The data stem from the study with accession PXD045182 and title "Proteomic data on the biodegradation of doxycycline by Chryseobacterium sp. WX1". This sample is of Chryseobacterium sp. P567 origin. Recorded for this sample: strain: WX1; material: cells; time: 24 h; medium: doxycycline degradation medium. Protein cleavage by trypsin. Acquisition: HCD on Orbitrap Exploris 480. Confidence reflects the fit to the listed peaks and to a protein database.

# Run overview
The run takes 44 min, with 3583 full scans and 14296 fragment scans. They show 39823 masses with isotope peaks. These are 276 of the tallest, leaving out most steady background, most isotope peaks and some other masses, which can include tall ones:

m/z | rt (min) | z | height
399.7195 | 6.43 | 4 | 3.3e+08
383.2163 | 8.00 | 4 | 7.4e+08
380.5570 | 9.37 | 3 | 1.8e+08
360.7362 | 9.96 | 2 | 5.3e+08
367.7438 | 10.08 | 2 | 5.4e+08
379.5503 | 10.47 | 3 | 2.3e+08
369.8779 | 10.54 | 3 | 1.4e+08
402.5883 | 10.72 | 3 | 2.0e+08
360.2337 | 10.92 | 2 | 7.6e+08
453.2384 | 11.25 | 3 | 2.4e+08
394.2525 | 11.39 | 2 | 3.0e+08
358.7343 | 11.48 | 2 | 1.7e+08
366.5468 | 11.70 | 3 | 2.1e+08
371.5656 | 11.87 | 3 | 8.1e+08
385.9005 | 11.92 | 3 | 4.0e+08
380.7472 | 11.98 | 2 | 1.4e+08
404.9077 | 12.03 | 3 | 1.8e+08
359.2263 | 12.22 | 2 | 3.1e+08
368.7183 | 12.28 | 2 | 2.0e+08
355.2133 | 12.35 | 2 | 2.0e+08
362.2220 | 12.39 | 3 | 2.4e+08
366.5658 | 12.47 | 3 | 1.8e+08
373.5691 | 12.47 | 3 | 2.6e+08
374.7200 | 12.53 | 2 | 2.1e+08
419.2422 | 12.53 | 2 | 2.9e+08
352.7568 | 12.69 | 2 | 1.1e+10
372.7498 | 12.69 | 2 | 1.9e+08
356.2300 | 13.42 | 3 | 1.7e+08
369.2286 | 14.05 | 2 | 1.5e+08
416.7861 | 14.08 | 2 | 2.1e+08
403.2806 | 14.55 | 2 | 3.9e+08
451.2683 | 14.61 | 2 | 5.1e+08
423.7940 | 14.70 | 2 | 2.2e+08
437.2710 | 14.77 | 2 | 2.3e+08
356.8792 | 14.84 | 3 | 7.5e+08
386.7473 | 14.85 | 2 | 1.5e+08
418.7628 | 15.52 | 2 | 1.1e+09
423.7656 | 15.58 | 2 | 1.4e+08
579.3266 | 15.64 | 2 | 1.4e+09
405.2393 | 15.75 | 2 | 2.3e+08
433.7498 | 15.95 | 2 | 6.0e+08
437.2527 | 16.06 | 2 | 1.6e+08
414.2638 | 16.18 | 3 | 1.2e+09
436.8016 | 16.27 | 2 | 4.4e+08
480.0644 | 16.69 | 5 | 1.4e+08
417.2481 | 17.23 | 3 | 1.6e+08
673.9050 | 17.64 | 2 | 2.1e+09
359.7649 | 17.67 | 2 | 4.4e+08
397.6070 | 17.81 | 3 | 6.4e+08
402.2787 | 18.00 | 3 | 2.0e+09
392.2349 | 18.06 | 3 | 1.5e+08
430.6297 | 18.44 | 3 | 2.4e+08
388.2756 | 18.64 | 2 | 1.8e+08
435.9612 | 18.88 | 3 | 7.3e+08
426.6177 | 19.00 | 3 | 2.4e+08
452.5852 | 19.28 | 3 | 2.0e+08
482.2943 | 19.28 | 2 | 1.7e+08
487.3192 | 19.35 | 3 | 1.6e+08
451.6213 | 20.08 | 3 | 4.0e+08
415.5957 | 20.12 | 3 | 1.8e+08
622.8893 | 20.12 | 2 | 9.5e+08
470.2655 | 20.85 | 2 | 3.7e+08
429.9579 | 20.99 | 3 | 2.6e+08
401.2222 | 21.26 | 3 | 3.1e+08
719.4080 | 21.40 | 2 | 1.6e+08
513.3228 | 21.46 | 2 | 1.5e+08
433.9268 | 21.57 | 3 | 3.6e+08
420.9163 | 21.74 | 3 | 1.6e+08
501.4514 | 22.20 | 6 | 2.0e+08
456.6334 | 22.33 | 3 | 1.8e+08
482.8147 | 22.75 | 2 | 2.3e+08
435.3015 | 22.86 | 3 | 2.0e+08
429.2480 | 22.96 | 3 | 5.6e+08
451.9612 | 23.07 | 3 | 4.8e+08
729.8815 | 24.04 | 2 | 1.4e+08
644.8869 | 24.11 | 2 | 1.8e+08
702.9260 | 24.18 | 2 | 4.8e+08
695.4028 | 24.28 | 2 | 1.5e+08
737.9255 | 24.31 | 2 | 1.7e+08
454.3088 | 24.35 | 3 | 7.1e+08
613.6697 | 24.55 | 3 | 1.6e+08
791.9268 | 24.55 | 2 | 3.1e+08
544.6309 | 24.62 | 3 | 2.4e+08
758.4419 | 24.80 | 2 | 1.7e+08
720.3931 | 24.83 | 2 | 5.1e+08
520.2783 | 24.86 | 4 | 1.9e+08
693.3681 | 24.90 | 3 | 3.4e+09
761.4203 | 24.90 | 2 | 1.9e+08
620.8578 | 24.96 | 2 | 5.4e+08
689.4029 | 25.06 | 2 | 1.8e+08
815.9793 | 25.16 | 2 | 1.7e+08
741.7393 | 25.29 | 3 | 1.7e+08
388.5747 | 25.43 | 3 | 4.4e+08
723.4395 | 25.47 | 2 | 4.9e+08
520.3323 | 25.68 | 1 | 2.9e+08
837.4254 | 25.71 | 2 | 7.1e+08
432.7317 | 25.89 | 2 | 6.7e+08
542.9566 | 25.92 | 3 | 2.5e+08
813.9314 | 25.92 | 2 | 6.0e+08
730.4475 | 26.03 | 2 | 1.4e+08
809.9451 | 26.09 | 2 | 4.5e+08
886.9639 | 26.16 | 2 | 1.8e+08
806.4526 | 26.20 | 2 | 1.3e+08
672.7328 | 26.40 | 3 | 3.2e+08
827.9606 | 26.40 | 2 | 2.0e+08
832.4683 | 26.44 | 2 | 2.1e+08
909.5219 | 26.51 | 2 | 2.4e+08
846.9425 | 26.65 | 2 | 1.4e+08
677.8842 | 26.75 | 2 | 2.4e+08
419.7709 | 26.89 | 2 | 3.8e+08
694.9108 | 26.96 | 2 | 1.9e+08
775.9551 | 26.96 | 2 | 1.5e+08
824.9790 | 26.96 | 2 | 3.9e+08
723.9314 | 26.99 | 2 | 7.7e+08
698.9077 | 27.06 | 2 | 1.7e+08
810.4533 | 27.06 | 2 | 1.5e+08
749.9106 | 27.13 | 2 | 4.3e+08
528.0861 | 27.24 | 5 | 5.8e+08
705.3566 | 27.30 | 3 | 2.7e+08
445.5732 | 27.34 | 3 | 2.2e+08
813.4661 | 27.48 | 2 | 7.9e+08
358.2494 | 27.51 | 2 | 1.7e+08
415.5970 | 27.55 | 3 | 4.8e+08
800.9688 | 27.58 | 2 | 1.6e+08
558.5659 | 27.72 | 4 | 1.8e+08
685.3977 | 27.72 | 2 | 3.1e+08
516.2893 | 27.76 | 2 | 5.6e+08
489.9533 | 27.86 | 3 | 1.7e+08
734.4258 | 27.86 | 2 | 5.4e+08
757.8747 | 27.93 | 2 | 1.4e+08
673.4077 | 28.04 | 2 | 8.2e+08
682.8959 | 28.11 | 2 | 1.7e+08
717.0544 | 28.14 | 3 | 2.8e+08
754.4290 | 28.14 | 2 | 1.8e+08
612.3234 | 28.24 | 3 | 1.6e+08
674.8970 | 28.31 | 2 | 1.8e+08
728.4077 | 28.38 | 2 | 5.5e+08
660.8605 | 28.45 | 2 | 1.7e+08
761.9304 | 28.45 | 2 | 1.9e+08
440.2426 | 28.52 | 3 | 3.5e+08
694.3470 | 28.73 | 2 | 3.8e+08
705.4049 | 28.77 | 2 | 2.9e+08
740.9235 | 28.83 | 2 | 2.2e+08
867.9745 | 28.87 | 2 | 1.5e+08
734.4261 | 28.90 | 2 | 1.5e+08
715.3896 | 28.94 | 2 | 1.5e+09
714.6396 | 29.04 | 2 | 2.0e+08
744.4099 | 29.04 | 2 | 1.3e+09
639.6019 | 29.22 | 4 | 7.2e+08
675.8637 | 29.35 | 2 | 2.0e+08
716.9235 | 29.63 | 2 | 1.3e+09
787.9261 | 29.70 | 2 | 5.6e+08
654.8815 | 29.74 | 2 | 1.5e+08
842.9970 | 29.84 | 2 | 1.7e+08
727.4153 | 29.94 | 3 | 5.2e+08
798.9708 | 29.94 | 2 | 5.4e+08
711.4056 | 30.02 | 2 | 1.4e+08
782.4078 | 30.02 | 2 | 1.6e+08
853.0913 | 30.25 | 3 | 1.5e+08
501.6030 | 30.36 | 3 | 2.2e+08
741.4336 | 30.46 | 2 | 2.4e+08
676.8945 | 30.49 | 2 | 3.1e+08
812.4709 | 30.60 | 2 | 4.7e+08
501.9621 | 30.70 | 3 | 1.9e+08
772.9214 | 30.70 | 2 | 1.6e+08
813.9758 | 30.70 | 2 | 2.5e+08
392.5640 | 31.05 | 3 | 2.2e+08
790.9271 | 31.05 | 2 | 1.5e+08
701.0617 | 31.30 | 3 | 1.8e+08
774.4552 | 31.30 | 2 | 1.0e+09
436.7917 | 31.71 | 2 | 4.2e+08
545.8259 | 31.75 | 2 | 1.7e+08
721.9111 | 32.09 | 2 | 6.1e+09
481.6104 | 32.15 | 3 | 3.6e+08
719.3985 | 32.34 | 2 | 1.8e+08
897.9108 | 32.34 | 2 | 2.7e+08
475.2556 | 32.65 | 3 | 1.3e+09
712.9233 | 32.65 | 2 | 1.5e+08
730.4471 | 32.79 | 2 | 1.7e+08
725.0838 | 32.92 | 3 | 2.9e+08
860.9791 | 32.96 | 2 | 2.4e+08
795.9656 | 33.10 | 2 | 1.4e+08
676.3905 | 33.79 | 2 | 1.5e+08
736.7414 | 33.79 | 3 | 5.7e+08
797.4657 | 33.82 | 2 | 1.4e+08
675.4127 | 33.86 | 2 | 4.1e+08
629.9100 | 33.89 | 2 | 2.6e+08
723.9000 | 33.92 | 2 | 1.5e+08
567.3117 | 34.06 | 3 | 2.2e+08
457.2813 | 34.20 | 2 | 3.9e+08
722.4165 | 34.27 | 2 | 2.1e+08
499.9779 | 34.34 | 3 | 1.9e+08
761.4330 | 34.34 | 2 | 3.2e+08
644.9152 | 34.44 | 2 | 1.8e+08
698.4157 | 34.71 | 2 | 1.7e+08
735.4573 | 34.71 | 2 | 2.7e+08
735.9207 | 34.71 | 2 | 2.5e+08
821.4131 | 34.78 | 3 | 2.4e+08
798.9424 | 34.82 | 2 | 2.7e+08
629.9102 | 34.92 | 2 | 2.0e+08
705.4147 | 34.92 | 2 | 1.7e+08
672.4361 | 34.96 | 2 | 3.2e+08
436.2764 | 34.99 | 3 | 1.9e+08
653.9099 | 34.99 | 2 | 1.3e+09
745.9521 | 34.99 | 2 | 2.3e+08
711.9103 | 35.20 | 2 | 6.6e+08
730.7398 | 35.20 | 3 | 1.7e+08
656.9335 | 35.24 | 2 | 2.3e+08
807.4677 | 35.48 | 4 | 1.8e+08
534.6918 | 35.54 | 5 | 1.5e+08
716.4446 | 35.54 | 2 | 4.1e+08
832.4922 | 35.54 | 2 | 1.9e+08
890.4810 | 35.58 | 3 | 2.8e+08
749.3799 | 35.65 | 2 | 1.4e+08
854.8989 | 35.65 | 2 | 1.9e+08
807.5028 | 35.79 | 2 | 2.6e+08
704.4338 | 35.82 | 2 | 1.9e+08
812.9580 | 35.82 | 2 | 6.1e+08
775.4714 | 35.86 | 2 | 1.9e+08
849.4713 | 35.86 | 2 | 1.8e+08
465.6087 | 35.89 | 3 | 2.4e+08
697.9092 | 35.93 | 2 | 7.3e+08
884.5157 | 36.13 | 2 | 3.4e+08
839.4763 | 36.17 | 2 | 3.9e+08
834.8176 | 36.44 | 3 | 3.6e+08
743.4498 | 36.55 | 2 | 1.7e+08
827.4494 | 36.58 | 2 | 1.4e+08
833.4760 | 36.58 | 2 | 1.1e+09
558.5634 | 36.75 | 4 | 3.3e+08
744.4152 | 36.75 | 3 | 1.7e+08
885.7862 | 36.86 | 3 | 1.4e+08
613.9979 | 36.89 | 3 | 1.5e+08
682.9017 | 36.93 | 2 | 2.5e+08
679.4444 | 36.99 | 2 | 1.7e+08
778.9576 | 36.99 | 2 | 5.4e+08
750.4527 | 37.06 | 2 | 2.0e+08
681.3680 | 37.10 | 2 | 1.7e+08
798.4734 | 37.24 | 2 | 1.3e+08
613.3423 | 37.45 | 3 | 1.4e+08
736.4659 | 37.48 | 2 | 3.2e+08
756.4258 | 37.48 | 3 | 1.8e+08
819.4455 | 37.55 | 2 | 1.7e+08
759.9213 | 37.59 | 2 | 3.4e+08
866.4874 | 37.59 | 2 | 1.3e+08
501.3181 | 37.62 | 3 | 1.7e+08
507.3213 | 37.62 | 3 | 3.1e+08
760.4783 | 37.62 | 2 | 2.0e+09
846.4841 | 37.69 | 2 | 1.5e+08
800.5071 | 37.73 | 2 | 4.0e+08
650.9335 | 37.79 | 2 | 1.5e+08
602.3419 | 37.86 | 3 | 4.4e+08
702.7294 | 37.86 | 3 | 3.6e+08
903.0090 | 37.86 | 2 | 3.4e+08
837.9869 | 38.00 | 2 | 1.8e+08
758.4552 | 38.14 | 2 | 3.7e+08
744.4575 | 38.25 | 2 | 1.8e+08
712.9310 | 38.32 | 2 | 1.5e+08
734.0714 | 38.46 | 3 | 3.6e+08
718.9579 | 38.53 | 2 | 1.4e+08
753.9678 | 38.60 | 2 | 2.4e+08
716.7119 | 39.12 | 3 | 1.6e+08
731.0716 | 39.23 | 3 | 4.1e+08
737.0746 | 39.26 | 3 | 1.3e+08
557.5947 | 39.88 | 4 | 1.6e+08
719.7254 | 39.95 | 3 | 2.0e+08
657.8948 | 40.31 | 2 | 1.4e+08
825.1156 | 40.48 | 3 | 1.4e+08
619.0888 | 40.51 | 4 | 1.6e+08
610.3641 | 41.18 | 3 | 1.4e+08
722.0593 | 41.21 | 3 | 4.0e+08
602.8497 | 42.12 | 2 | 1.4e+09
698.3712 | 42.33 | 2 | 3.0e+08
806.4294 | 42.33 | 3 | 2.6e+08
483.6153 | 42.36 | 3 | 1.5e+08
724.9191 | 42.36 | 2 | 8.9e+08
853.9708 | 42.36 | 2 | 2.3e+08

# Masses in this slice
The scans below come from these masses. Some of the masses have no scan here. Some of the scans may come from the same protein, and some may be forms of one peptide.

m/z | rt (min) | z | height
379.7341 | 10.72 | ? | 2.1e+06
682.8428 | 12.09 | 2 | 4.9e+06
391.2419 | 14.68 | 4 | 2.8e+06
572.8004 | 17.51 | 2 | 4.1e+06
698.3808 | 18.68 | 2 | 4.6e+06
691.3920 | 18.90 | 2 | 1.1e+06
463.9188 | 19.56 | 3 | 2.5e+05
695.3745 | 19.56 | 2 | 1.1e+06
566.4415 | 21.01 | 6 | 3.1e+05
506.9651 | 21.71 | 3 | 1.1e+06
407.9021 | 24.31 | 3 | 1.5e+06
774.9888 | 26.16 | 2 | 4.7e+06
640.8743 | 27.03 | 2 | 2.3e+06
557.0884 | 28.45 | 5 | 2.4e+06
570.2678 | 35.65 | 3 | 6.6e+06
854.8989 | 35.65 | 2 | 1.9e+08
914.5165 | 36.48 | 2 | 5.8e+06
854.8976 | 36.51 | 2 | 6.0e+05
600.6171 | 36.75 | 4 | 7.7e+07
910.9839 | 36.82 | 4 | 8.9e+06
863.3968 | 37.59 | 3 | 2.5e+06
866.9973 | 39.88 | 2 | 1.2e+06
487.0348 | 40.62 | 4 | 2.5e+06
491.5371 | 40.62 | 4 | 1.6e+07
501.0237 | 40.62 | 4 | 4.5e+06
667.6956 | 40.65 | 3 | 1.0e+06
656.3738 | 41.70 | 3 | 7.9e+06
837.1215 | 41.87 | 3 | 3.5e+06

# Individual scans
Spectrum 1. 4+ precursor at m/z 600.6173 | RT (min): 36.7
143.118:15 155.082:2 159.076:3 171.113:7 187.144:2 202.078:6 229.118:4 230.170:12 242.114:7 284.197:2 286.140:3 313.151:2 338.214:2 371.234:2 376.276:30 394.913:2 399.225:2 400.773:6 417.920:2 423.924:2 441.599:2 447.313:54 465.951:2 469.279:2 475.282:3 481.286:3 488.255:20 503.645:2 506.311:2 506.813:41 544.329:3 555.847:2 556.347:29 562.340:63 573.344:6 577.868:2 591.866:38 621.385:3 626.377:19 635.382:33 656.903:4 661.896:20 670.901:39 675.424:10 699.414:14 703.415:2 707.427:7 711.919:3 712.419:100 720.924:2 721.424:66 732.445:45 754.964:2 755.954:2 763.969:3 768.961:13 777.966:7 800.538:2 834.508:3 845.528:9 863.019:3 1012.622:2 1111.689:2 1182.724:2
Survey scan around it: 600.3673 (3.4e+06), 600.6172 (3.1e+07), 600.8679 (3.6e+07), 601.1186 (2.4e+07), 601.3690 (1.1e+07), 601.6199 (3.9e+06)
Proposed sequence: (tmt)-VT(-h2o)NK(tmt)DIASATILGLDAK(tmt) (55%); else (tmt)-VTNK(tmt)D(-h2o)IASATILGLDAK(tmt) (35%)
These differ only in where the modification sits.
Ions assigned (top candidate):
int LG-CO: 143.118
int AS: 159.076
int LG: 171.113
int DI: 229.118
intact tag: 230.170
int ILG: 284.197
int GLD: 286.140
y4++: 338.214
y1+: 376.276
int LGLD: 399.225
y2+: 447.313
y3-H2O+: 544.329
b6++: 556.347
y3+: 562.340
b7++: 591.866
b8-H2O++: 626.377
b8++: 635.382
b9-H2O++: 661.896
b9++: 670.901
y4+: 675.424
b10-H2O++: 712.419
b10++: 721.424
y5+: 732.445
b11-H2O++: 768.961
b11++: 777.966
b12++: 834.508
y6+: 845.528
b13++: 863.019
b6+: 1111.689
b7+: 1182.724

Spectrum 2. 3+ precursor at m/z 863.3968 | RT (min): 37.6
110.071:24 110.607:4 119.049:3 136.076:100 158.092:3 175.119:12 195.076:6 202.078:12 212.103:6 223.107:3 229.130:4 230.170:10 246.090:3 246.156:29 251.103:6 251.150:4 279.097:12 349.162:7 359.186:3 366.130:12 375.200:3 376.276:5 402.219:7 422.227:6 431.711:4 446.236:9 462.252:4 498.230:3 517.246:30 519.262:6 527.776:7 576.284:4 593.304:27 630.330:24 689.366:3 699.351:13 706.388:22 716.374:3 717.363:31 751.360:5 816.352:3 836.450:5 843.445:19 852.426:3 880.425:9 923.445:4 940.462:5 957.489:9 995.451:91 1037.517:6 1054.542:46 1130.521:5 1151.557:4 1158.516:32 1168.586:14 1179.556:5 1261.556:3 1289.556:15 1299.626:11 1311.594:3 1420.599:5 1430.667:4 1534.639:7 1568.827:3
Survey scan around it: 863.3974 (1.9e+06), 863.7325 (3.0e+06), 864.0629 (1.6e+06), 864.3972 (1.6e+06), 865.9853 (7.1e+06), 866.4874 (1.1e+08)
Proposed sequence: (tmt)-GDDISYDYMMNPNHLFAEAR (99%)
Ions assigned:
imm H: 110.071
imm Y: 136.076
y1-NH3+: 158.092
y1+: 175.119
int NP: 212.103
int SY-CO: 223.107
y2-NH3+: 229.130
intact tag: 230.170
int MN: 246.090
y2+: 246.156
int SY: 251.103
int HL: 251.150
int YD: 279.097
int PNH: 349.162
int SYD: 366.130
y3+: 375.200
b2+: 402.219
y7++: 422.227
y4+: 446.236
b3+: 517.246
y9-NH3++: 519.262
y9++: 527.776
y5+: 593.304
b4+: 630.330
y6-NH3+: 689.366
b5-H2O+: 699.351
y6+: 706.388
b5+: 717.363
y7+: 843.445
a6+: 852.426
b6+: 880.425
y8-NH3+: 940.462
y8+: 957.489
b7+: 995.451
y9-NH3+: 1037.517
y9+: 1054.542
a8+: 1130.521
y10-NH3+: 1151.557
b8+: 1158.516
y10+: 1168.586
a9+: 1261.556
b9+: 1289.556
y11+: 1299.626
b10+: 1420.599
y12+: 1430.667
b11+: 1534.639

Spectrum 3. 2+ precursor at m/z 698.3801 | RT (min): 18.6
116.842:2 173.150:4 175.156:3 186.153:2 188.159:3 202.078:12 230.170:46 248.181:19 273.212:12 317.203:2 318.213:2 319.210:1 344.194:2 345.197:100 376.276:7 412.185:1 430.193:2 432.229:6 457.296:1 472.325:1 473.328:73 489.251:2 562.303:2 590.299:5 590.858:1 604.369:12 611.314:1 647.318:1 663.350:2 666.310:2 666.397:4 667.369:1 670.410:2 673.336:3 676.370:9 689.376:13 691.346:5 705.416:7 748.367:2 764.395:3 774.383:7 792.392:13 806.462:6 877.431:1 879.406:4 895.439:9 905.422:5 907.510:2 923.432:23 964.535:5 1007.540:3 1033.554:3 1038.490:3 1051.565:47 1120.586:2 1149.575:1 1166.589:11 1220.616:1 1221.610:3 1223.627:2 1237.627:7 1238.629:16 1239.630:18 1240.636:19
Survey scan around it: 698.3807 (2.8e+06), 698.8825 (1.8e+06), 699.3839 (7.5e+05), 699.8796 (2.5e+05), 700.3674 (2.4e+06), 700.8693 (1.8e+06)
Proposed sequence: (tmt)-N(deam)SGTTTMPK(tmt) (99%)
Ions assigned:
intact tag: 230.170
a1+: 317.203
b1+: 345.197
y1+: 376.276
b2+: 432.229
y2+: 473.328
b3+: 489.251
a4+: 562.303
b4+: 590.299
y3+: 604.369
a5+: 663.350
b5-H2O+: 673.336
prec-H2O++: 689.376
b5+: 691.346
y4+: 705.416
a6+: 764.395
b6-H2O+: 774.383
b6+: 792.392
y5+: 806.462
a7+: 895.439
b7-H2O+: 905.422
y6+: 907.510
b7+: 923.432
y7+: 964.535
y8-H2O+: 1033.554
y8+: 1051.565

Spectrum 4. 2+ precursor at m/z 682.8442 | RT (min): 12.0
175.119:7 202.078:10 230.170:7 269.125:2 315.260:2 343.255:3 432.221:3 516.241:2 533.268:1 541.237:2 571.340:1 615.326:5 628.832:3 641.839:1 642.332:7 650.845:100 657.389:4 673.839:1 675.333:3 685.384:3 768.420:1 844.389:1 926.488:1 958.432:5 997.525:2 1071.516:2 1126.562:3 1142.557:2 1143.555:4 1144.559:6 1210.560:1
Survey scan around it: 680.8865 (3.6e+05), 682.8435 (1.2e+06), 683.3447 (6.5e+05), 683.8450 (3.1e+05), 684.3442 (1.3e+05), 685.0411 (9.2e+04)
Proposed sequence: (tmt)-LNNNM(ox)TGAER (65%); else (tmt)-LNNNM(ox)SAAER (25%)
The evidence is split between these peptides.
Ions assigned (top candidate):
y1+: 175.119
intact tag: 230.170
a1+: 315.260
b1+: 343.255
y4+: 432.221
y5-NH3+: 516.241
y5+: 533.268
b3+: 571.340
prec-CH4SO++: 650.845
a4+: 657.389
prec-H2O++: 673.839
b4+: 685.384
b5-CH4SO+: 768.420
y8-CH4SO+: 844.389
b7-CH4SO+: 926.488
y9-CH4SO+: 958.432
b8-CH4SO+: 997.525
b9-CH4SO+: 1126.562

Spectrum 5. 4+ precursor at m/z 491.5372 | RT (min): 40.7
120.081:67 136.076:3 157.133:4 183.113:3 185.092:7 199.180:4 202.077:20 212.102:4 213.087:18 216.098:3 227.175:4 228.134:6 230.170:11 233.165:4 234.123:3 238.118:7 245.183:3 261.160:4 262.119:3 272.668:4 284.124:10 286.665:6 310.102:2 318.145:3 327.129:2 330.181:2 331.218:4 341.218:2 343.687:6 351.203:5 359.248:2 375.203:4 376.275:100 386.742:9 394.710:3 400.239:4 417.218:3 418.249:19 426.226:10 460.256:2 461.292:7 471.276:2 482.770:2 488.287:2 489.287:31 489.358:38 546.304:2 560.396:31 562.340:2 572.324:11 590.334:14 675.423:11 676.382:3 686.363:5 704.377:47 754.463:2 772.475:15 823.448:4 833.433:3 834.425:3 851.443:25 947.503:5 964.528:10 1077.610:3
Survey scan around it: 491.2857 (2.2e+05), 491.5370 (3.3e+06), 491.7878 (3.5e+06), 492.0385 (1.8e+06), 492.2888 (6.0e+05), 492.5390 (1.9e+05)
Proposed sequence: (tmt)-TSATNFLLNPDALK(tmt) (99%)
Ions assigned:
imm F: 120.081
int PD-CO: 185.092
int LL-CO: 199.180
int NP: 212.102
int PD: 213.087
int TN: 216.098
int LL: 227.175
int LN: 228.134
intact tag: 230.170
int FL-CO: 233.165
int NF-CO: 234.123
y2++: 245.183
int FL: 261.160
int NF: 262.119
int PDA: 284.124
int NPD: 327.129
b1+: 331.218
int LLN: 341.218
y1-NH3+: 359.248
int NFL: 375.203
y1+: 376.275
y5++: 386.742
b2-H2O+: 400.239
b2+: 418.249
a3+: 461.292
b3-H2O+: 471.276
int NFLL: 488.287
b3+: 489.287
y2+: 489.358
y3+: 560.396
a4+: 562.340
b4-H2O+: 572.324
b4+: 590.334
y4+: 675.423
a5+: 676.382
b5-H2O+: 686.363
b5+: 704.377
y5-H2O+: 754.463
y5+: 772.475
a6+: 823.448
b6-H2O+: 833.433
b6-NH3+: 834.425
b6+: 851.443
b7-NH3+: 947.503
b7+: 964.528
b8+: 1077.610

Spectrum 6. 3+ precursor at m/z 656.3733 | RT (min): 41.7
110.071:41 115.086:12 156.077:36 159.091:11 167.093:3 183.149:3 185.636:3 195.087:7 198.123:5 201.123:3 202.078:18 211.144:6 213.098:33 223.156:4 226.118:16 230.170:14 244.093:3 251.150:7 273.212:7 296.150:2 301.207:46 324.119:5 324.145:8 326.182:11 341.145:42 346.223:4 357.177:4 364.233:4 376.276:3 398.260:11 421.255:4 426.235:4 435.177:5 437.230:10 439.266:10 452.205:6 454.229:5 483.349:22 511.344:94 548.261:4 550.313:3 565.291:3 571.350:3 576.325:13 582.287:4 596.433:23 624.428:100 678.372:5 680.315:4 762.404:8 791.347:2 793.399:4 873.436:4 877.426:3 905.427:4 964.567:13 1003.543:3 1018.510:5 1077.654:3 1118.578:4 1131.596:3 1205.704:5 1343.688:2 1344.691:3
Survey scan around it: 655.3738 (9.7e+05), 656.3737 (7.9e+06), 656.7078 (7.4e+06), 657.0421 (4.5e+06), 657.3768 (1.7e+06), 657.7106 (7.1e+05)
Proposed sequence: (tmt)-APLLPQDIQWHLIGH (99%)
Ions assigned:
imm H: 110.071
y1+: 156.077
imm W: 159.091
int PL-CO: 183.149
y2-H2O+: 195.087
int PQ-CO: 198.123
int PL: 211.144
y2+: 213.098
int HL-CO: 223.156
int PQ: 226.118
intact tag: 230.170
int QD: 244.093
int HL: 251.150
a1+: 273.212
int WH-CO: 296.150
b1+: 301.207
int WH: 324.145
y3+: 326.182
int PQD: 341.145
int QDI: 357.177
int HLI: 364.233
b2+: 398.260
y4-H2O+: 421.255
int WHL: 437.230
y4+: 439.266
int QWH: 452.205
int LPQD: 454.229
a3+: 483.349
b3+: 511.344
int WHLI: 550.313
int IQWH: 565.291
y5+: 576.325
int PQDIQ: 582.287
a4+: 596.433
b4+: 624.428
y6+: 762.404
y7-NH3+: 873.436
b7+: 964.567
y8+: 1003.543
b8+: 1077.654
y9+: 1118.578
b9+: 1205.704
y11+: 1343.688
y11+ iso1: 1344.691

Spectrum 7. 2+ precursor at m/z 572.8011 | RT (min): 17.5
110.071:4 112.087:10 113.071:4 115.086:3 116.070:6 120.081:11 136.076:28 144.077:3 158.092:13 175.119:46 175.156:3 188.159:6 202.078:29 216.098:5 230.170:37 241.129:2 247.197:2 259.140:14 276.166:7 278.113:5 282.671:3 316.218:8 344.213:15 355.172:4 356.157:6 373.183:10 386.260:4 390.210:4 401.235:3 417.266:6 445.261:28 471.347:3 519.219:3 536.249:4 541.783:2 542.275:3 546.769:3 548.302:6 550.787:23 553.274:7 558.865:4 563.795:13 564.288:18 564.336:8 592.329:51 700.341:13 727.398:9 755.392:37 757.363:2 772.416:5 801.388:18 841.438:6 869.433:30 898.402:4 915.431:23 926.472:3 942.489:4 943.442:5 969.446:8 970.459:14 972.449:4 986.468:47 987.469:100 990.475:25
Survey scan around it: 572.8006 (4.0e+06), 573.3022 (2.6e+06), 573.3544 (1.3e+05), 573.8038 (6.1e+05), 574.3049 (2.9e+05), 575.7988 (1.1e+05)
Proposed sequence: (tmt)-NTFYNTR (99%)
Ions assigned:
imm R-NH3: 112.087
imm F: 120.081
imm Y: 136.076
y1-NH3+: 158.092
y1+: 175.119
int NT: 216.098
intact tag: 230.170
y2-NH3+: 259.140
y2+: 276.166
int YN: 278.113
a1+: 316.218
b1+: 344.213
y3-NH3+: 373.183
y3+: 390.210
a2+: 417.266
b2+: 445.261
y4-NH3+: 536.249
y4+: 553.274
prec-H2O++: 563.795
prec-NH3++: 564.288
a3+: 564.336
b3+: 592.329
y5+: 700.341
a4+: 727.398
b4+: 755.392
y6+: 801.388
a5+: 841.438
b5+: 869.433

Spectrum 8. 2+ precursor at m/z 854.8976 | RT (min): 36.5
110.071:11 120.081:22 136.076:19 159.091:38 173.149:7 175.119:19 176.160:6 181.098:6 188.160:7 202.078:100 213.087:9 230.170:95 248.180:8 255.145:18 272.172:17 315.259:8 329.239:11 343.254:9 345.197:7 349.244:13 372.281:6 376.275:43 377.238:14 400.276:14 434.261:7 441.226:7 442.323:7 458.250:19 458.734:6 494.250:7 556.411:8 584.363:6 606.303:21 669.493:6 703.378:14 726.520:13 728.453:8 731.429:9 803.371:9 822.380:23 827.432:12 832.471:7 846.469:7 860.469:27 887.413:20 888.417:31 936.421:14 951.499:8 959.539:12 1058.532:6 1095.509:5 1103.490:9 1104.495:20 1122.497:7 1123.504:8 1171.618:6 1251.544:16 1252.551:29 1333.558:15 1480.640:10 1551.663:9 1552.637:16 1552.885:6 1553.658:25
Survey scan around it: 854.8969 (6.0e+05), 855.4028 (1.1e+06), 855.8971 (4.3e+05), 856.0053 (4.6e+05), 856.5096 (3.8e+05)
Proposed sequence: (tmt)-FGGDTDNWEWPR (99%)
Ions assigned:
imm F: 120.081
imm W: 159.091
y1+: 175.119
intact tag: 230.170
y2-NH3+: 255.145
y2+: 272.172
a1+: 349.244
b1+: 377.238
b2+: 434.261
y3-NH3+: 441.226
y3+: 458.250
b4+: 606.303
b6+: 822.380
y6+: 887.413
b7+: 936.421
y8+: 1103.490
b8-H2O+: 1104.495
b8+: 1122.497
b8+ iso1: 1123.504
b9+: 1251.544

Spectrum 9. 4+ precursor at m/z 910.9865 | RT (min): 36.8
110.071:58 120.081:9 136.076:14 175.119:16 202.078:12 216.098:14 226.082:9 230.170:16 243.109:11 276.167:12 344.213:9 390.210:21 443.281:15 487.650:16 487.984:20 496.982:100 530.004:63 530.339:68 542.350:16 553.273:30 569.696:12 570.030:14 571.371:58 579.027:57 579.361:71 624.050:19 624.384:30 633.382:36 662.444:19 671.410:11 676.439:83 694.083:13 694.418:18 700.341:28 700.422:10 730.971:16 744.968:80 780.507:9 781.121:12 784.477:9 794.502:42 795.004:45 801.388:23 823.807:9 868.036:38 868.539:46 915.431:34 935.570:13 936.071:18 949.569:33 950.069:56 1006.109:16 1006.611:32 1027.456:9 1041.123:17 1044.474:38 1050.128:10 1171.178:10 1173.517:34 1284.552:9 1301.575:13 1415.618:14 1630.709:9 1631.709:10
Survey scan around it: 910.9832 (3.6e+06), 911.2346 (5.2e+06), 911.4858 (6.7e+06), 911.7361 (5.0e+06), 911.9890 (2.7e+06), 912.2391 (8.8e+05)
Compared with scan 7, this peptide measures about 2496.33 Da heavier. The peaks in common include scan 7's b1+, y1+, y2+, y3+, y4+, y5+ and y6+.
Proposed sequence: (tmt)-NVVIEK(tmt)PIHVFYISQNQEENTFYNTR (99%)
Ions assigned:
imm H: 110.071
imm F: 120.081
imm Y: 136.076
y1+: 175.119
int SQ: 216.098
intact tag: 230.170
int QN: 243.109
y2+: 276.167
b1+: 344.213
y3+: 390.210
b2+: 443.281
b9+++: 496.982
b10+++: 530.004
b10+++ iso1: 530.339
b3+: 542.350
y4+: 553.273
b6++: 571.371
b11+++: 579.027
b11+++ iso1: 579.361
b12+++: 633.382
b8++: 676.439
y5+: 700.341
b9++: 744.968
b5+: 784.477
b10++: 794.502
b10++ iso1: 795.004
y6+: 801.388
b11++: 868.036
b11++ iso1: 868.539
y7+: 915.431
b12++: 949.569
b12++ iso1: 950.069
b13++: 1006.109
b13++ iso1: 1006.611
y16++: 1027.456
b14-NH3++: 1041.123
y8+: 1044.474
y9+: 1173.517
y10-NH3+: 1284.552
y10+: 1301.575
y11+: 1415.618
y13+: 1630.709
y13+ iso1: 1631.709

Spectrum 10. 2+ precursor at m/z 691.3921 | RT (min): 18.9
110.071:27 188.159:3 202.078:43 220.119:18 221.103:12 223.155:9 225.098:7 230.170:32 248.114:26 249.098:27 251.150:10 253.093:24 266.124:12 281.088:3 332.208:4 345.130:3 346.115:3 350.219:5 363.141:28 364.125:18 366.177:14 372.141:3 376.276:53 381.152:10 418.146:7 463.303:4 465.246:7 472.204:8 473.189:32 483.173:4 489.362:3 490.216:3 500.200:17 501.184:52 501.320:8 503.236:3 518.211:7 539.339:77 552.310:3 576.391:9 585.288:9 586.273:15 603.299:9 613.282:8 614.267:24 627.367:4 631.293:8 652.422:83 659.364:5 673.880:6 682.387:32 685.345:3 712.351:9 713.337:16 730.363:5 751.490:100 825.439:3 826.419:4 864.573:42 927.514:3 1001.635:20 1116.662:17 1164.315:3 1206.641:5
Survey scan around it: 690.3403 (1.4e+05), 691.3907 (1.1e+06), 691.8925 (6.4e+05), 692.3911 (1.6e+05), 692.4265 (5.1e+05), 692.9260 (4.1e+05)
Proposed sequence: QHDHLVIYK(tmt) (99%)
Ions assigned:
imm H: 110.071
int HL-CO: 223.155
int HD-CO: 225.098
intact tag: 230.170
b2-H2O+: 248.114
b2-NH3+: 249.098
int HL: 251.150
int HD: 253.093
b2+: 266.124
int HLV: 350.219
b3-H2O+: 363.141
b3-NH3+: 364.125
int DHL: 366.177
y1+: 376.276
b3+: 381.152
int HLVI: 463.303
int DHLV: 465.246
a4+: 490.216
b4-H2O+: 500.200
b4-NH3+: 501.184
y6++: 501.320
int HDHL: 503.236
b4+: 518.211
y2+: 539.339
a5+: 603.299
b5-H2O+: 613.282
b5-NH3+: 614.267
y8++: 627.367
b5+: 631.293
y3+: 652.422
prec-H2O++: 682.387
b6-H2O+: 712.351
b6-NH3+: 713.337
b6+: 730.363
y4+: 751.490
b7-H2O+: 825.439
b7-NH3+: 826.419
y5+: 864.573
y6+: 1001.635
y7+: 1116.662

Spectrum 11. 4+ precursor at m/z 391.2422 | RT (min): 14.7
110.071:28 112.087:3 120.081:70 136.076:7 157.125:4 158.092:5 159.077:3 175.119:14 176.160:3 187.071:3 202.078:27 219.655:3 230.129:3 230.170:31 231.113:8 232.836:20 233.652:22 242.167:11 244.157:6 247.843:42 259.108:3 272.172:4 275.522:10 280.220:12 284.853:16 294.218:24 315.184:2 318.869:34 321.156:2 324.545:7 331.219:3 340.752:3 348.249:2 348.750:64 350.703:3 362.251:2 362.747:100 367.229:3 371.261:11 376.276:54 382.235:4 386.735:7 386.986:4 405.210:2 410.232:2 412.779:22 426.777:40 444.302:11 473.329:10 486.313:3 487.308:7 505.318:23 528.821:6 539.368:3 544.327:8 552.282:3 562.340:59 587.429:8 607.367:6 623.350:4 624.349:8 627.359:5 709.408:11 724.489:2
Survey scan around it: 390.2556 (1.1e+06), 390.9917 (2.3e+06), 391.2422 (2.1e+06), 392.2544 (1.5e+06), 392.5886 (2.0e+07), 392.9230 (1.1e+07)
Proposed sequence: (tmt)-K(tmt)HQFGEK(tmt) at M+1 (99%)
Ions assigned:
imm H: 110.071
imm F: 120.081
int GE-CO: 159.077
int GE: 187.071
intact tag: 230.170
b2+++: 242.167
y2-H2O++: 244.157
b3+++: 284.853
b1++: 294.218
b2++: 362.747
y1+: 376.276
prec-NH3++++: 386.735
prec-NH3++++ iso1: 386.986
y5-H2O++: 410.232
b3++: 426.777
y2-H2O+: 487.308
y2+: 505.318
b5++: 528.821
y3-H2O+: 544.327
y3+: 562.340
b1+: 587.429
y4+: 709.408
b2+: 724.489

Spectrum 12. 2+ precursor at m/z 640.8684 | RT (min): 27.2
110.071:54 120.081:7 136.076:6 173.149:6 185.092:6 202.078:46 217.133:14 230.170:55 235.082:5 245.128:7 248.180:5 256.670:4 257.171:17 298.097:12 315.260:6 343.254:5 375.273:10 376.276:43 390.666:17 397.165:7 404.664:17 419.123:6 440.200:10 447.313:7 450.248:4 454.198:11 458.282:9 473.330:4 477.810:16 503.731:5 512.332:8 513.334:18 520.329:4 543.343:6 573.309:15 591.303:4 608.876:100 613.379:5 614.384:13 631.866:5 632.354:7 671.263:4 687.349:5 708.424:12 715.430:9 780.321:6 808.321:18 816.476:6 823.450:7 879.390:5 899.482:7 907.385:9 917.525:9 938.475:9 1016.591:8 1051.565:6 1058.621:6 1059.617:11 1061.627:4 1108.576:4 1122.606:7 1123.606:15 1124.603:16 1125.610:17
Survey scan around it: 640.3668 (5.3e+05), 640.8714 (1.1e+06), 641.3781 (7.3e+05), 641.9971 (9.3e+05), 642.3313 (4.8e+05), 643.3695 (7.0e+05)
Proposed sequence: (tmt)-IDDNFAK(tmt) (90%)
Ions assigned:
imm F: 120.081
intact tag: 230.170
a1+: 315.260
b1+: 343.254
y1+: 376.276
y2+: 447.313
b2+: 458.282
b3+: 573.309
prec-H2O++: 631.866
prec-NH3++: 632.354
b4+: 687.349
y4+: 708.424
y5+: 823.450
y6+: 938.475

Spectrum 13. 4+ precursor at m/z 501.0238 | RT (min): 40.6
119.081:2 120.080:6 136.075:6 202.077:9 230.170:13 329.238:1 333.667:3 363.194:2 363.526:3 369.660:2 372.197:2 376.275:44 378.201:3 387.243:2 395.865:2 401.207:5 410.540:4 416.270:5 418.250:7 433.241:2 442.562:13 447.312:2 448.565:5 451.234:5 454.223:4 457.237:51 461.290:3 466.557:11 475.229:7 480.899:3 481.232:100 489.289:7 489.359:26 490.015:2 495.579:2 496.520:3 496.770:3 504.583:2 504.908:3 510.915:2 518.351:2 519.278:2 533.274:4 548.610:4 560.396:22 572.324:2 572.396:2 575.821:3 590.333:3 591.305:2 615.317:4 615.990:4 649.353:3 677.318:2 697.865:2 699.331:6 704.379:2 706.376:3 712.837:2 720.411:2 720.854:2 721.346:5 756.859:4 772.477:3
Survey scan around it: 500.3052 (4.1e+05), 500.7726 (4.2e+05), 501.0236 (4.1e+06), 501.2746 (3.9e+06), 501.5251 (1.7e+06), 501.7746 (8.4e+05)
Compared with scan 5, this peptide measures about 37.95 Da heavier. Shared peaks include scan 5's b2+, b3+, b4+, b5+, y1+, y2+ and y3+.
Proposed sequence: (tmt)-TSATNFLLNPDALK(tmt) with a calcium ion in place of two protons (+37.947 Da); the site is not settled (90%)
Ions assigned:
imm F: 120.080
intact tag: 230.170
y1+: 376.275
b2+: 418.250
y6-NH3++: 454.223
a3+: 461.290
b3+: 489.289
y2+: 489.359
prec-H2O++++: 496.520
prec-NH3++++: 496.770
y7++: 519.278
y3+: 560.396
b4-H2O+: 572.324
y8++: 575.821
b4+: 590.333
y9++: 649.353
y10-NH3++: 697.865
b5+: 704.379
y10++: 706.376

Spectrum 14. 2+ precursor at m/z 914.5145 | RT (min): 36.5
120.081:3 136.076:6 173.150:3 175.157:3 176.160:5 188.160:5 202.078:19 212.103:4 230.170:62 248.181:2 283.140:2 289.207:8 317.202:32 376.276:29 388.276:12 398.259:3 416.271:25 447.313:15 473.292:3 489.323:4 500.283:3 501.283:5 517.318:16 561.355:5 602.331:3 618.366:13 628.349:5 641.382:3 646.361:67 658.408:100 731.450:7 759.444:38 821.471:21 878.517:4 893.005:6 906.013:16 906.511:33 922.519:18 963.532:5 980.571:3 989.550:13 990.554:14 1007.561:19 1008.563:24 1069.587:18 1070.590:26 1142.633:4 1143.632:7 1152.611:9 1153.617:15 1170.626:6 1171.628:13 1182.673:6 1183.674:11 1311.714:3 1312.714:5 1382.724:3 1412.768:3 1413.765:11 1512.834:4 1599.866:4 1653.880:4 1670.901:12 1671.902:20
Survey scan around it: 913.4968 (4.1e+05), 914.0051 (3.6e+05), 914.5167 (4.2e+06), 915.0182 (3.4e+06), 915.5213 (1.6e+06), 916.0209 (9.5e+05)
Proposed sequence: (tmt)-SVTEIFTYPNAK(tmt) (99%)
Ions assigned:
imm F: 120.081
imm Y: 136.076
int PN: 212.103
intact tag: 230.170
int PNA: 283.140
a1+: 289.207
b1+: 317.202
y1+: 376.276
a2+: 388.276
b2-H2O+: 398.259
b2+: 416.271
y2+: 447.313
a3+: 489.323
b3+: 517.318
y3+: 561.355
a4+: 618.366
b4-H2O+: 628.349
y4-NH3+: 641.382
b4+: 646.361
y4+: 658.408
a5+: 731.450
b5+: 759.444
y5+: 821.471
a6+: 878.517
b6+: 906.511
y6+: 922.519
b7-H2O+: 989.550
b7-H2O+ iso1: 990.554
b7+: 1007.561
b7+ iso1: 1008.563
y7+: 1069.587
a8+: 1142.633
b8-H2O+: 1152.611
b8+: 1170.626
y8+: 1182.673
y9+: 1311.714
y10+: 1412.768

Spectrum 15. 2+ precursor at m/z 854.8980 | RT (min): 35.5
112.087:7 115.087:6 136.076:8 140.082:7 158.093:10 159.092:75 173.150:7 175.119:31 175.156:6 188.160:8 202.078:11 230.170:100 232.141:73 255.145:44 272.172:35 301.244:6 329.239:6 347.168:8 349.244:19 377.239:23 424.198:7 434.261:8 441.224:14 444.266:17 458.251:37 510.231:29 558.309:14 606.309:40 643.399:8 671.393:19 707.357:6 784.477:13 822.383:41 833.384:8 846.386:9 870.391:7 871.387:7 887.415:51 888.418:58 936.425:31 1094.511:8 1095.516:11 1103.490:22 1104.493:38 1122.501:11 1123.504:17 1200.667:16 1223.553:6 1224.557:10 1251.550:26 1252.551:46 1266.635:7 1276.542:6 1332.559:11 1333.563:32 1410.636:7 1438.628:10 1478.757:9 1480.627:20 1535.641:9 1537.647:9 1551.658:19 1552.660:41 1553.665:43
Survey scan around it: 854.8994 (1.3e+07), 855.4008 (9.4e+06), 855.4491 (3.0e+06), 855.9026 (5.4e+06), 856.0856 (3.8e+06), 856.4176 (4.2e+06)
The same precursor as scan 8. Recurring here: scan 8's b7+, b8+, b9+, y1+, y2+, y3+, y6+ and y8+.
Proposed sequence: (tmt)-FGGDTDNWEWPR (99%)
Ions assigned:
imm R-NH3: 112.087
y1-NH3+: 158.093
imm W: 159.092
y1+: 175.119
intact tag: 230.170
y2-NH3+: 255.145
y2+: 272.172
a1+: 349.244
b1+: 377.239
b2+: 434.261
y3-NH3+: 441.224
y3+: 458.251
b4+: 606.309
b5+: 707.357
b6+: 822.383
prec-NH3++: 846.386
y6-NH3+: 870.391
y6-NH3+ iso1: 871.387
y6+: 887.415
b7+: 936.425
a8+: 1094.511
y8+: 1103.490
b8-H2O+: 1104.493
b8+: 1122.501
a9+: 1223.553
b9+: 1251.550
y11+: 1332.559

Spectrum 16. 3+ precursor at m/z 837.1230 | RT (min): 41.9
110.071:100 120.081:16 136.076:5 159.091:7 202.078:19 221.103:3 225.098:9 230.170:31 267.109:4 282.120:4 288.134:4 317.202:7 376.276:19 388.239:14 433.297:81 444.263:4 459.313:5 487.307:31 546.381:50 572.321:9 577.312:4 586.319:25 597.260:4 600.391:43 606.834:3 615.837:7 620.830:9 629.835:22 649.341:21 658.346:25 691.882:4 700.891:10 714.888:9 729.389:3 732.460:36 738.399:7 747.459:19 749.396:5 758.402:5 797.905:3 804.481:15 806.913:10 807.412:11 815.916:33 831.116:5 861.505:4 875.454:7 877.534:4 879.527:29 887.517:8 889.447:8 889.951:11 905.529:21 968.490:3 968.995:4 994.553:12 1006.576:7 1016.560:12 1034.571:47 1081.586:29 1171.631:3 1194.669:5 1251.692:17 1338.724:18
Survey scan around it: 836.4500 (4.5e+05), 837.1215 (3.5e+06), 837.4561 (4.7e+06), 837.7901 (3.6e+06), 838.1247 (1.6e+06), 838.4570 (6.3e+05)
Proposed sequence: (tmt)-SAVLFGTEHSGLSDFWIGK(tmt) (99%)
Ions assigned:
imm H: 110.071
imm F: 120.081
imm W: 159.091
int HS: 225.098
intact tag: 230.170
int EH: 267.109
int HSG: 282.120
b1+: 317.202
y1+: 376.276
b2+: 388.239
y2+: 433.297
a3+: 459.313
b3+: 487.307
y3+: 546.381
b9-H2O++: 577.312
b9++: 586.319
b4+: 600.391
b10-H2O++: 620.830
b10++: 629.835
b11-H2O++: 649.341
b11++: 658.346
b12++: 714.888
y11-H2O++: 729.389
y4+: 732.460
y11++: 738.399
b5+: 747.459
b13-H2O++: 749.396
b13++: 758.402
b6+: 804.481
b14-H2O++: 806.913
b14-H2O++ iso1: 807.412
b14++: 815.916
prec-H2O+++: 831.116
a7+: 877.534
y5+: 879.527
b7-H2O+: 887.517
b15++: 889.447
b15++ iso1: 889.951
b7+: 905.529
y6+: 994.553
a8+: 1006.576
b8-H2O+: 1016.560
b8+: 1034.571
y7+: 1081.586
b9+: 1171.631
y8+: 1194.669
y9+: 1251.692
y10+: 1338.724

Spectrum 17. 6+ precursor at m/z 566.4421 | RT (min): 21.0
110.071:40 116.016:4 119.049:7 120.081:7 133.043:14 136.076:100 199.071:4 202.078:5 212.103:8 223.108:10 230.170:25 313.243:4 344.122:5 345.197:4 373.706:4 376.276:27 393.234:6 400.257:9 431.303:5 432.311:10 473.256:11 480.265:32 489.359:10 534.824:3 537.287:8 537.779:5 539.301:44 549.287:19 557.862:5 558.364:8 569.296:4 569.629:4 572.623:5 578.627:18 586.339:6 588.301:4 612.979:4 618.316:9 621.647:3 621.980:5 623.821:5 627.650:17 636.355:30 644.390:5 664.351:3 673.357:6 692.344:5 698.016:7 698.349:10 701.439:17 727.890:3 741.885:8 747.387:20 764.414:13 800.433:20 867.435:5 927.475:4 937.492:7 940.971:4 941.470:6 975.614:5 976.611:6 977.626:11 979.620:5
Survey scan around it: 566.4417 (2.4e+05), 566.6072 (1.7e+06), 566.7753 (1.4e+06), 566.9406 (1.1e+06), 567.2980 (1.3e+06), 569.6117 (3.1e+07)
Proposed sequence: (tmt)-DQLVDHHTAVHHNQPNC(cam)ESYQNYK(tmt) at M+1 (70%); else (tmt)-DQLVDHHTAVHHNQPN(deam)C(cam)ESYQNYK(tmt) (20%)
The extra dalton could be deamidation or an isotope peak.
Ions assigned (top candidate):
imm H: 110.071
imm C(cam): 133.043
imm Y: 136.076
int PN: 212.103
intact tag: 230.170
b1+: 345.197
y1+: 376.276
b2+: 473.256
b7++: 537.779
b13+++: 578.627
b3+: 586.339
b8++: 588.301
b9++: 623.821
y3-NH3+: 636.355
b10-H2O++: 664.351
b10++: 673.357
b11++: 741.885
y4-NH3+: 764.414
b5+: 800.433
b13++: 867.435
y5-NH3+: 927.475
b6+: 937.492

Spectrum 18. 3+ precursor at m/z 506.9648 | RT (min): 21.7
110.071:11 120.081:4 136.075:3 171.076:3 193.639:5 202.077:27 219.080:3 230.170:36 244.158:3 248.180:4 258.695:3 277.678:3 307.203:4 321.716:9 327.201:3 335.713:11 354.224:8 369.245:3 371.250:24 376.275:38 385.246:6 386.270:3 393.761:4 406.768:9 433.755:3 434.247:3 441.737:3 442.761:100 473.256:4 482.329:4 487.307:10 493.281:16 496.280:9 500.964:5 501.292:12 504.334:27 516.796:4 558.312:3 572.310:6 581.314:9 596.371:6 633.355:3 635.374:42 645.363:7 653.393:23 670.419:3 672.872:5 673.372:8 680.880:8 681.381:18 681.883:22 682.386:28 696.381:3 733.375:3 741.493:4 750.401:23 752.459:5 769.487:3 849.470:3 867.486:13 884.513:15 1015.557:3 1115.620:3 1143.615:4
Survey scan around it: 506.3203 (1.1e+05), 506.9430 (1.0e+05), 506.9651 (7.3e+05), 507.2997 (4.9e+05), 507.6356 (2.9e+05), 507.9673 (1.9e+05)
Proposed sequence: (tmt)-RLNGVDMQK(tmt) (99%)
Ions assigned:
b1++: 193.639
intact tag: 230.170
y2-NH3++: 244.158
b3++: 307.203
b4-NH3++: 327.201
b4++: 335.713
y1+: 376.275
b5++: 385.246
b1+: 386.270
b6-H2O++: 433.755
b6-NH3++: 434.247
b6++: 442.761
b2-NH3+: 482.329
y2-NH3+: 487.307
prec-H2O+++: 500.964
prec-NH3+++: 501.292
y2+: 504.334
y8-H2O++: 558.312
b8++: 572.310
b3-NH3+: 596.371
y3+: 635.374
b4-NH3+: 653.393
b4+: 670.419
y4-NH3+: 733.375
a5+: 741.493
y4+: 750.401
b5-NH3+: 752.459
b5+: 769.487
y5+: 849.470
b6-NH3+: 867.486
b6+: 884.513
b7+: 1015.557
a8+: 1115.620
b8+: 1143.615

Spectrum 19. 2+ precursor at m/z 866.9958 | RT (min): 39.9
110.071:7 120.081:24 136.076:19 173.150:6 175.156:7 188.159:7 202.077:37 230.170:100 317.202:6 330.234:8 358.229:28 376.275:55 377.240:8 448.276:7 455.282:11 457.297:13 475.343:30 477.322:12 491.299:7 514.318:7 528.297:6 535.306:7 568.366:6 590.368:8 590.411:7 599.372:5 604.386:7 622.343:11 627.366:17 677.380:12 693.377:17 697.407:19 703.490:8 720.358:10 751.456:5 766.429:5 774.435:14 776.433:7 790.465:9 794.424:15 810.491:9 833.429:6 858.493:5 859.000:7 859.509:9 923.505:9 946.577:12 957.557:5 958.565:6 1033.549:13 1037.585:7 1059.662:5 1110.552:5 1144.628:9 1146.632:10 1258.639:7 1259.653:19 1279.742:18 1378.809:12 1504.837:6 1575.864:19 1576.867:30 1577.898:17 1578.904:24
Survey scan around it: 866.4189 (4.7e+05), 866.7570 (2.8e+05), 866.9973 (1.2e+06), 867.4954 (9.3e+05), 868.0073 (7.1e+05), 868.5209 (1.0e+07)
Proposed sequence: (tmt)-PQLEIFADDVK(tmt) (98%)
Ions assigned:
imm F: 120.081
intact tag: 230.170
y1+: 376.275
b2+: 455.282
y2+: 475.343
b3+: 568.366
y3+: 590.368
b4+: 697.407
y5+: 776.433
b5+: 810.491
prec-NH3++: 858.493
prec-NH3++ iso1: 859.000
prec-NH3++ iso2: 859.509
y6+: 923.505
b6+: 957.557
b9+: 1258.639

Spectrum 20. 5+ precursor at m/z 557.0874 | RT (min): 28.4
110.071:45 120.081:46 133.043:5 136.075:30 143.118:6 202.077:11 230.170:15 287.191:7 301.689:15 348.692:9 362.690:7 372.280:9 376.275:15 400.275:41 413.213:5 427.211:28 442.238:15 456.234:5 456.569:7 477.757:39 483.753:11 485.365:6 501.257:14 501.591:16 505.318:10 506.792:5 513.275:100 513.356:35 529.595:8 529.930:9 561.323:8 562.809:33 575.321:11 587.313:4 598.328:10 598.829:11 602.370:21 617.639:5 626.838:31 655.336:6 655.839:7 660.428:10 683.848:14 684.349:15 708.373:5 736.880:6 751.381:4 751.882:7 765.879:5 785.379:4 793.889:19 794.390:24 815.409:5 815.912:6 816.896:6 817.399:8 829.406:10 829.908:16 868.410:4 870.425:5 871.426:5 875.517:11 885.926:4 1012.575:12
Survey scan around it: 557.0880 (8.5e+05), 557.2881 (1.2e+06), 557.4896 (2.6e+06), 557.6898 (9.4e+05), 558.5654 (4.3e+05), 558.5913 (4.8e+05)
Proposed sequence: no confident match

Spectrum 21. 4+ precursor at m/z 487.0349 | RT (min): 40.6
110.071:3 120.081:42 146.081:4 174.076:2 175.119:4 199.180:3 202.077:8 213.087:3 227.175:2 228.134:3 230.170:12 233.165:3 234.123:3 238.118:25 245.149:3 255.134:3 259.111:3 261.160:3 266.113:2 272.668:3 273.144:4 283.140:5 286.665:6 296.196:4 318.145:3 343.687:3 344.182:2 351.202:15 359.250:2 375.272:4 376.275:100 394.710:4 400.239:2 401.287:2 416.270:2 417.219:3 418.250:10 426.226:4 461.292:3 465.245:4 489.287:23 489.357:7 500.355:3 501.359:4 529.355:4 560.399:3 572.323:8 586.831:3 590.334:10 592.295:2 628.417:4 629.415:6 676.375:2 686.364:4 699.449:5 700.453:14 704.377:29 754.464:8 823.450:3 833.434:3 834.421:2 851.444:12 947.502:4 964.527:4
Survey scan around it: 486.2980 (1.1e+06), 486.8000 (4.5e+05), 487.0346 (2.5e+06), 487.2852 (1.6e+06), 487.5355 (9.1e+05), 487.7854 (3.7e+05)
Compared with scan 5, the neutral mass is about 18.01 Da lighter. Recurring here: that scan's b3+, b4+, b5+, b6+, b7+, y1+, y2+ and y3+. Moved by the same mass: that scan's y5+ to 754.464.
Proposed sequence: (tmt)-TSATNFLLNPD(-h2o)ALK(tmt) (85%); else other (15%)
Ions assigned:
imm F: 120.081
int LL-CO: 199.180
int LL: 227.175
int LN: 228.134
intact tag: 230.170
int FL-CO: 233.165
int FL: 261.160
int PD(-h2o)A: 266.113
y1-NH3+: 359.250
y1+: 376.275
b2-H2O+: 400.239
b2+: 418.250
a3+: 461.292
b3+: 489.287
y2+: 489.357
y3+: 560.399
b4-H2O+: 572.323
b4+: 590.334
b5-H2O+: 686.364
b5+: 704.377
y5+: 754.464
a6+: 823.450
b6-H2O+: 833.434
b6-NH3+: 834.421
b6+: 851.444
b7-NH3+: 947.502
b7+: 964.527

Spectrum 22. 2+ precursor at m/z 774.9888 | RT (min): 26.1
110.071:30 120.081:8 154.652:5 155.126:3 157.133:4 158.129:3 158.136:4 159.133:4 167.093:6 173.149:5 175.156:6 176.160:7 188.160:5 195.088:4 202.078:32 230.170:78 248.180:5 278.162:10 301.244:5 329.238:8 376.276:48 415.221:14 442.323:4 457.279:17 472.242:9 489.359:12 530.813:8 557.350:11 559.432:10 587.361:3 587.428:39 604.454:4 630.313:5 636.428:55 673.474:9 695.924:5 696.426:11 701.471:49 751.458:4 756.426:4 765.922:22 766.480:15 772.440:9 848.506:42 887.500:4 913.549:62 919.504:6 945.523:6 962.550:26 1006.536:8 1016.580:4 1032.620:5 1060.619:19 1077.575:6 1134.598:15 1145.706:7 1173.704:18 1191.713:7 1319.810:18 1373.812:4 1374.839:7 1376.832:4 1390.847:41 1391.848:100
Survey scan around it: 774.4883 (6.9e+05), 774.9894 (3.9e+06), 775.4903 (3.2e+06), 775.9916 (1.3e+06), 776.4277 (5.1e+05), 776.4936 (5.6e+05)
Proposed sequence: (tmt)-K(tmt)NPDFIK(tmt) (90%)
Ions assigned:
imm F: 120.081
intact tag: 230.170
y1+: 376.276
b4++: 457.279
y2+: 489.359
b5++: 530.813
a1+: 559.432
b6++: 587.361
b1+: 587.428
y3+: 636.428
a2+: 673.474
b2+: 701.471
y4+: 751.458
prec-NH3++: 766.480
y5+: 848.506
b4+: 913.549
y6-NH3+: 945.523
y6+: 962.550
a5+: 1032.620
b5+: 1060.619
a6+: 1145.706
b6+: 1173.704

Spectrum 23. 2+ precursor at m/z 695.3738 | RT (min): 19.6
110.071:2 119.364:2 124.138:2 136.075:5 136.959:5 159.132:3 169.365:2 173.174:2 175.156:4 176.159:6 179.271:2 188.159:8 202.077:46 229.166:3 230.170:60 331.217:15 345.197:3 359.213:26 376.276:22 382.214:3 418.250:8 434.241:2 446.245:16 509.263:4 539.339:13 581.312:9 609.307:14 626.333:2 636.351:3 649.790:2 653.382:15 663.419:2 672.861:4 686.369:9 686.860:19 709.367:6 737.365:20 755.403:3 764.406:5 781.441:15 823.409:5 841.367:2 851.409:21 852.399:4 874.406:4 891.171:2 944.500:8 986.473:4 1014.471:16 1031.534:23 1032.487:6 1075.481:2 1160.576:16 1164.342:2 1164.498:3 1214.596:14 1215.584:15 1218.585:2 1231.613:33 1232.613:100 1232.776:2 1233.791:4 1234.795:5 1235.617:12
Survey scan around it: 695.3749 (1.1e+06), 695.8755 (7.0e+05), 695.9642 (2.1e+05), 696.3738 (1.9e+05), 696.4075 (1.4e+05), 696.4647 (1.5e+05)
Proposed sequence: (tmt)-ESYQNYK(tmt) (99%)
Ions assigned:
imm Y: 136.075
intact tag: 230.170
a1+: 331.217
b1+: 359.213
y1+: 376.276
a2+: 418.250
b2+: 446.245
y2+: 539.339
a3+: 581.312
b3+: 609.307
y3-NH3+: 636.351
y3+: 653.382
prec-H2O++: 686.369
prec-NH3++: 686.860
a4+: 709.367
b4+: 737.365
y4-NH3+: 764.406
y4+: 781.441
a5+: 823.409
b5+: 851.409
y5+: 944.500
a6+: 986.473
b6+: 1014.471
y6+: 1031.534

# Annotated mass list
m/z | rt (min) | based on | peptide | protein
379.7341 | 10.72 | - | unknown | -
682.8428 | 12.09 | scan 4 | (tmt)-LNNNM(ox)TGAER (uncertain) | Dipeptidyl-peptidase (A0A411DRR5), if the peptide is right
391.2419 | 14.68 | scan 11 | (tmt)-K(tmt)HQFGEK(tmt) at M+1 | Ferric uptake regulation protein (A0A4U8VKR4)
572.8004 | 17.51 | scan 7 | (tmt)-NTFYNTR | sufD
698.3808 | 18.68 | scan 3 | (tmt)-N(deam)SGTTTMPK(tmt) | Dipeptidyl-peptidase (A0A411DRR5)
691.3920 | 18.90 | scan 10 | QHDHLVIYK(tmt) | Ferric uptake regulation protein (A0A4U8VKR4)
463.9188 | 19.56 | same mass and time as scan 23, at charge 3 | (tmt)-ESYQNYK(tmt) | sufD
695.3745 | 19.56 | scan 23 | (tmt)-ESYQNYK(tmt) | sufD
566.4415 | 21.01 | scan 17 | (tmt)-DQLVDHHTAVHHNQPNC(cam)ESYQNYK(tmt) at M+1 (uncertain) | a variant or close relative of sufD
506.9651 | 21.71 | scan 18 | (tmt)-RLNGVDMQK(tmt) | Dipeptidyl-peptidase (A0A411DRR5)
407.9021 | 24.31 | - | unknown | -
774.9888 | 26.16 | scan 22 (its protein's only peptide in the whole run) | (tmt)-K(tmt)NPDFIK(tmt) | tsaD (rests on one peptide)
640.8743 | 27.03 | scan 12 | (tmt)-IDDNFAK(tmt) | Dipeptidyl-peptidase (A0A411DRR5)
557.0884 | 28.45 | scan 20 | unknown | -
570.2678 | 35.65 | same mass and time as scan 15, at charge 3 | (tmt)-FGGDTDNWEWPR | Dipeptidyl-peptidase (A0A411DRR5)
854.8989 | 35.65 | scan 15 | (tmt)-FGGDTDNWEWPR | Dipeptidyl-peptidase (A0A411DRR5)
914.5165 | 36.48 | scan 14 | (tmt)-SVTEIFTYPNAK(tmt) | sufD
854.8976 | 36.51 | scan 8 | (tmt)-FGGDTDNWEWPR | Dipeptidyl-peptidase (A0A411DRR5)
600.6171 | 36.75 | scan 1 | (tmt)-VT(-h2o)NK(tmt)DIASATILGLDAK(tmt) (site uncertain) | a variant or close relative of Dipeptidyl-peptidase (A0A411DRR5)
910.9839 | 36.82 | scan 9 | (tmt)-NVVIEK(tmt)PIHVFYISQNQEENTFYNTR | sufD
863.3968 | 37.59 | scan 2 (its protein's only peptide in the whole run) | (tmt)-GDDISYDYMMNPNHLFAEAR | Uncharacterized protein (A0A411DQI2) (rests on one peptide)
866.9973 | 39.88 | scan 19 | (tmt)-PQLEIFADDVK(tmt) | sufD
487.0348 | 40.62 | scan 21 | (tmt)-TSATNFLLNPD(-h2o)ALK(tmt) | Dipeptidyl-peptidase (A0A411DRR5)
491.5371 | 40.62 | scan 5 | (tmt)-TSATNFLLNPDALK(tmt) | Dipeptidyl-peptidase (A0A411DRR5)
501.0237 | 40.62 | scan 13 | (tmt)-TSATNFLLNPDALK(tmt) plus a calcium ion in place of two protons (+37.947 Da), site not determined | Dipeptidyl-peptidase (A0A411DRR5)
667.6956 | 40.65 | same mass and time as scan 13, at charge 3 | (tmt)-TSATNFLLNPDALK(tmt) and a calcium ion in place of two protons (+37.947 Da), position not fixed by the fragments | Dipeptidyl-peptidase (A0A411DRR5)
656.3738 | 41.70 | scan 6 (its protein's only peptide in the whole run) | (tmt)-APLLPQDIQWHLIGH | Pyridoxal phosphate homeostasis protein (A0A411DT85) (rests on one peptide)
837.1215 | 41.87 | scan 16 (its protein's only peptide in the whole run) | (tmt)-SAVLFGTEHSGLSDFWIGK(tmt) | RNA methyltransferase (A0A411DNK7) (rests on one peptide)

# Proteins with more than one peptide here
- Scans 1, 3, 5, 8, 12, 13, 15, 18 and 21: 6 peptides of Dipeptidyl-peptidase (EU348_18435, A0A411DRR5, Chryseobacterium indologenes) or of its close relatives. Scan 4 may belong here too.
- Scans 7, 9, 14, 17, 19 and 23: 6 peptides of Fe-S cluster assembly protein SufD (sufD, A0A411DU65, Chryseobacterium indologenes) or of its close relatives.
- Scans 10 and 11: 2 peptides of Ferric uptake regulation protein (EG352_10795, A0A4U8VKR4, Chryseobacterium indologenes). These scans cover residues 82-88 and 103-111 of its 157 residues.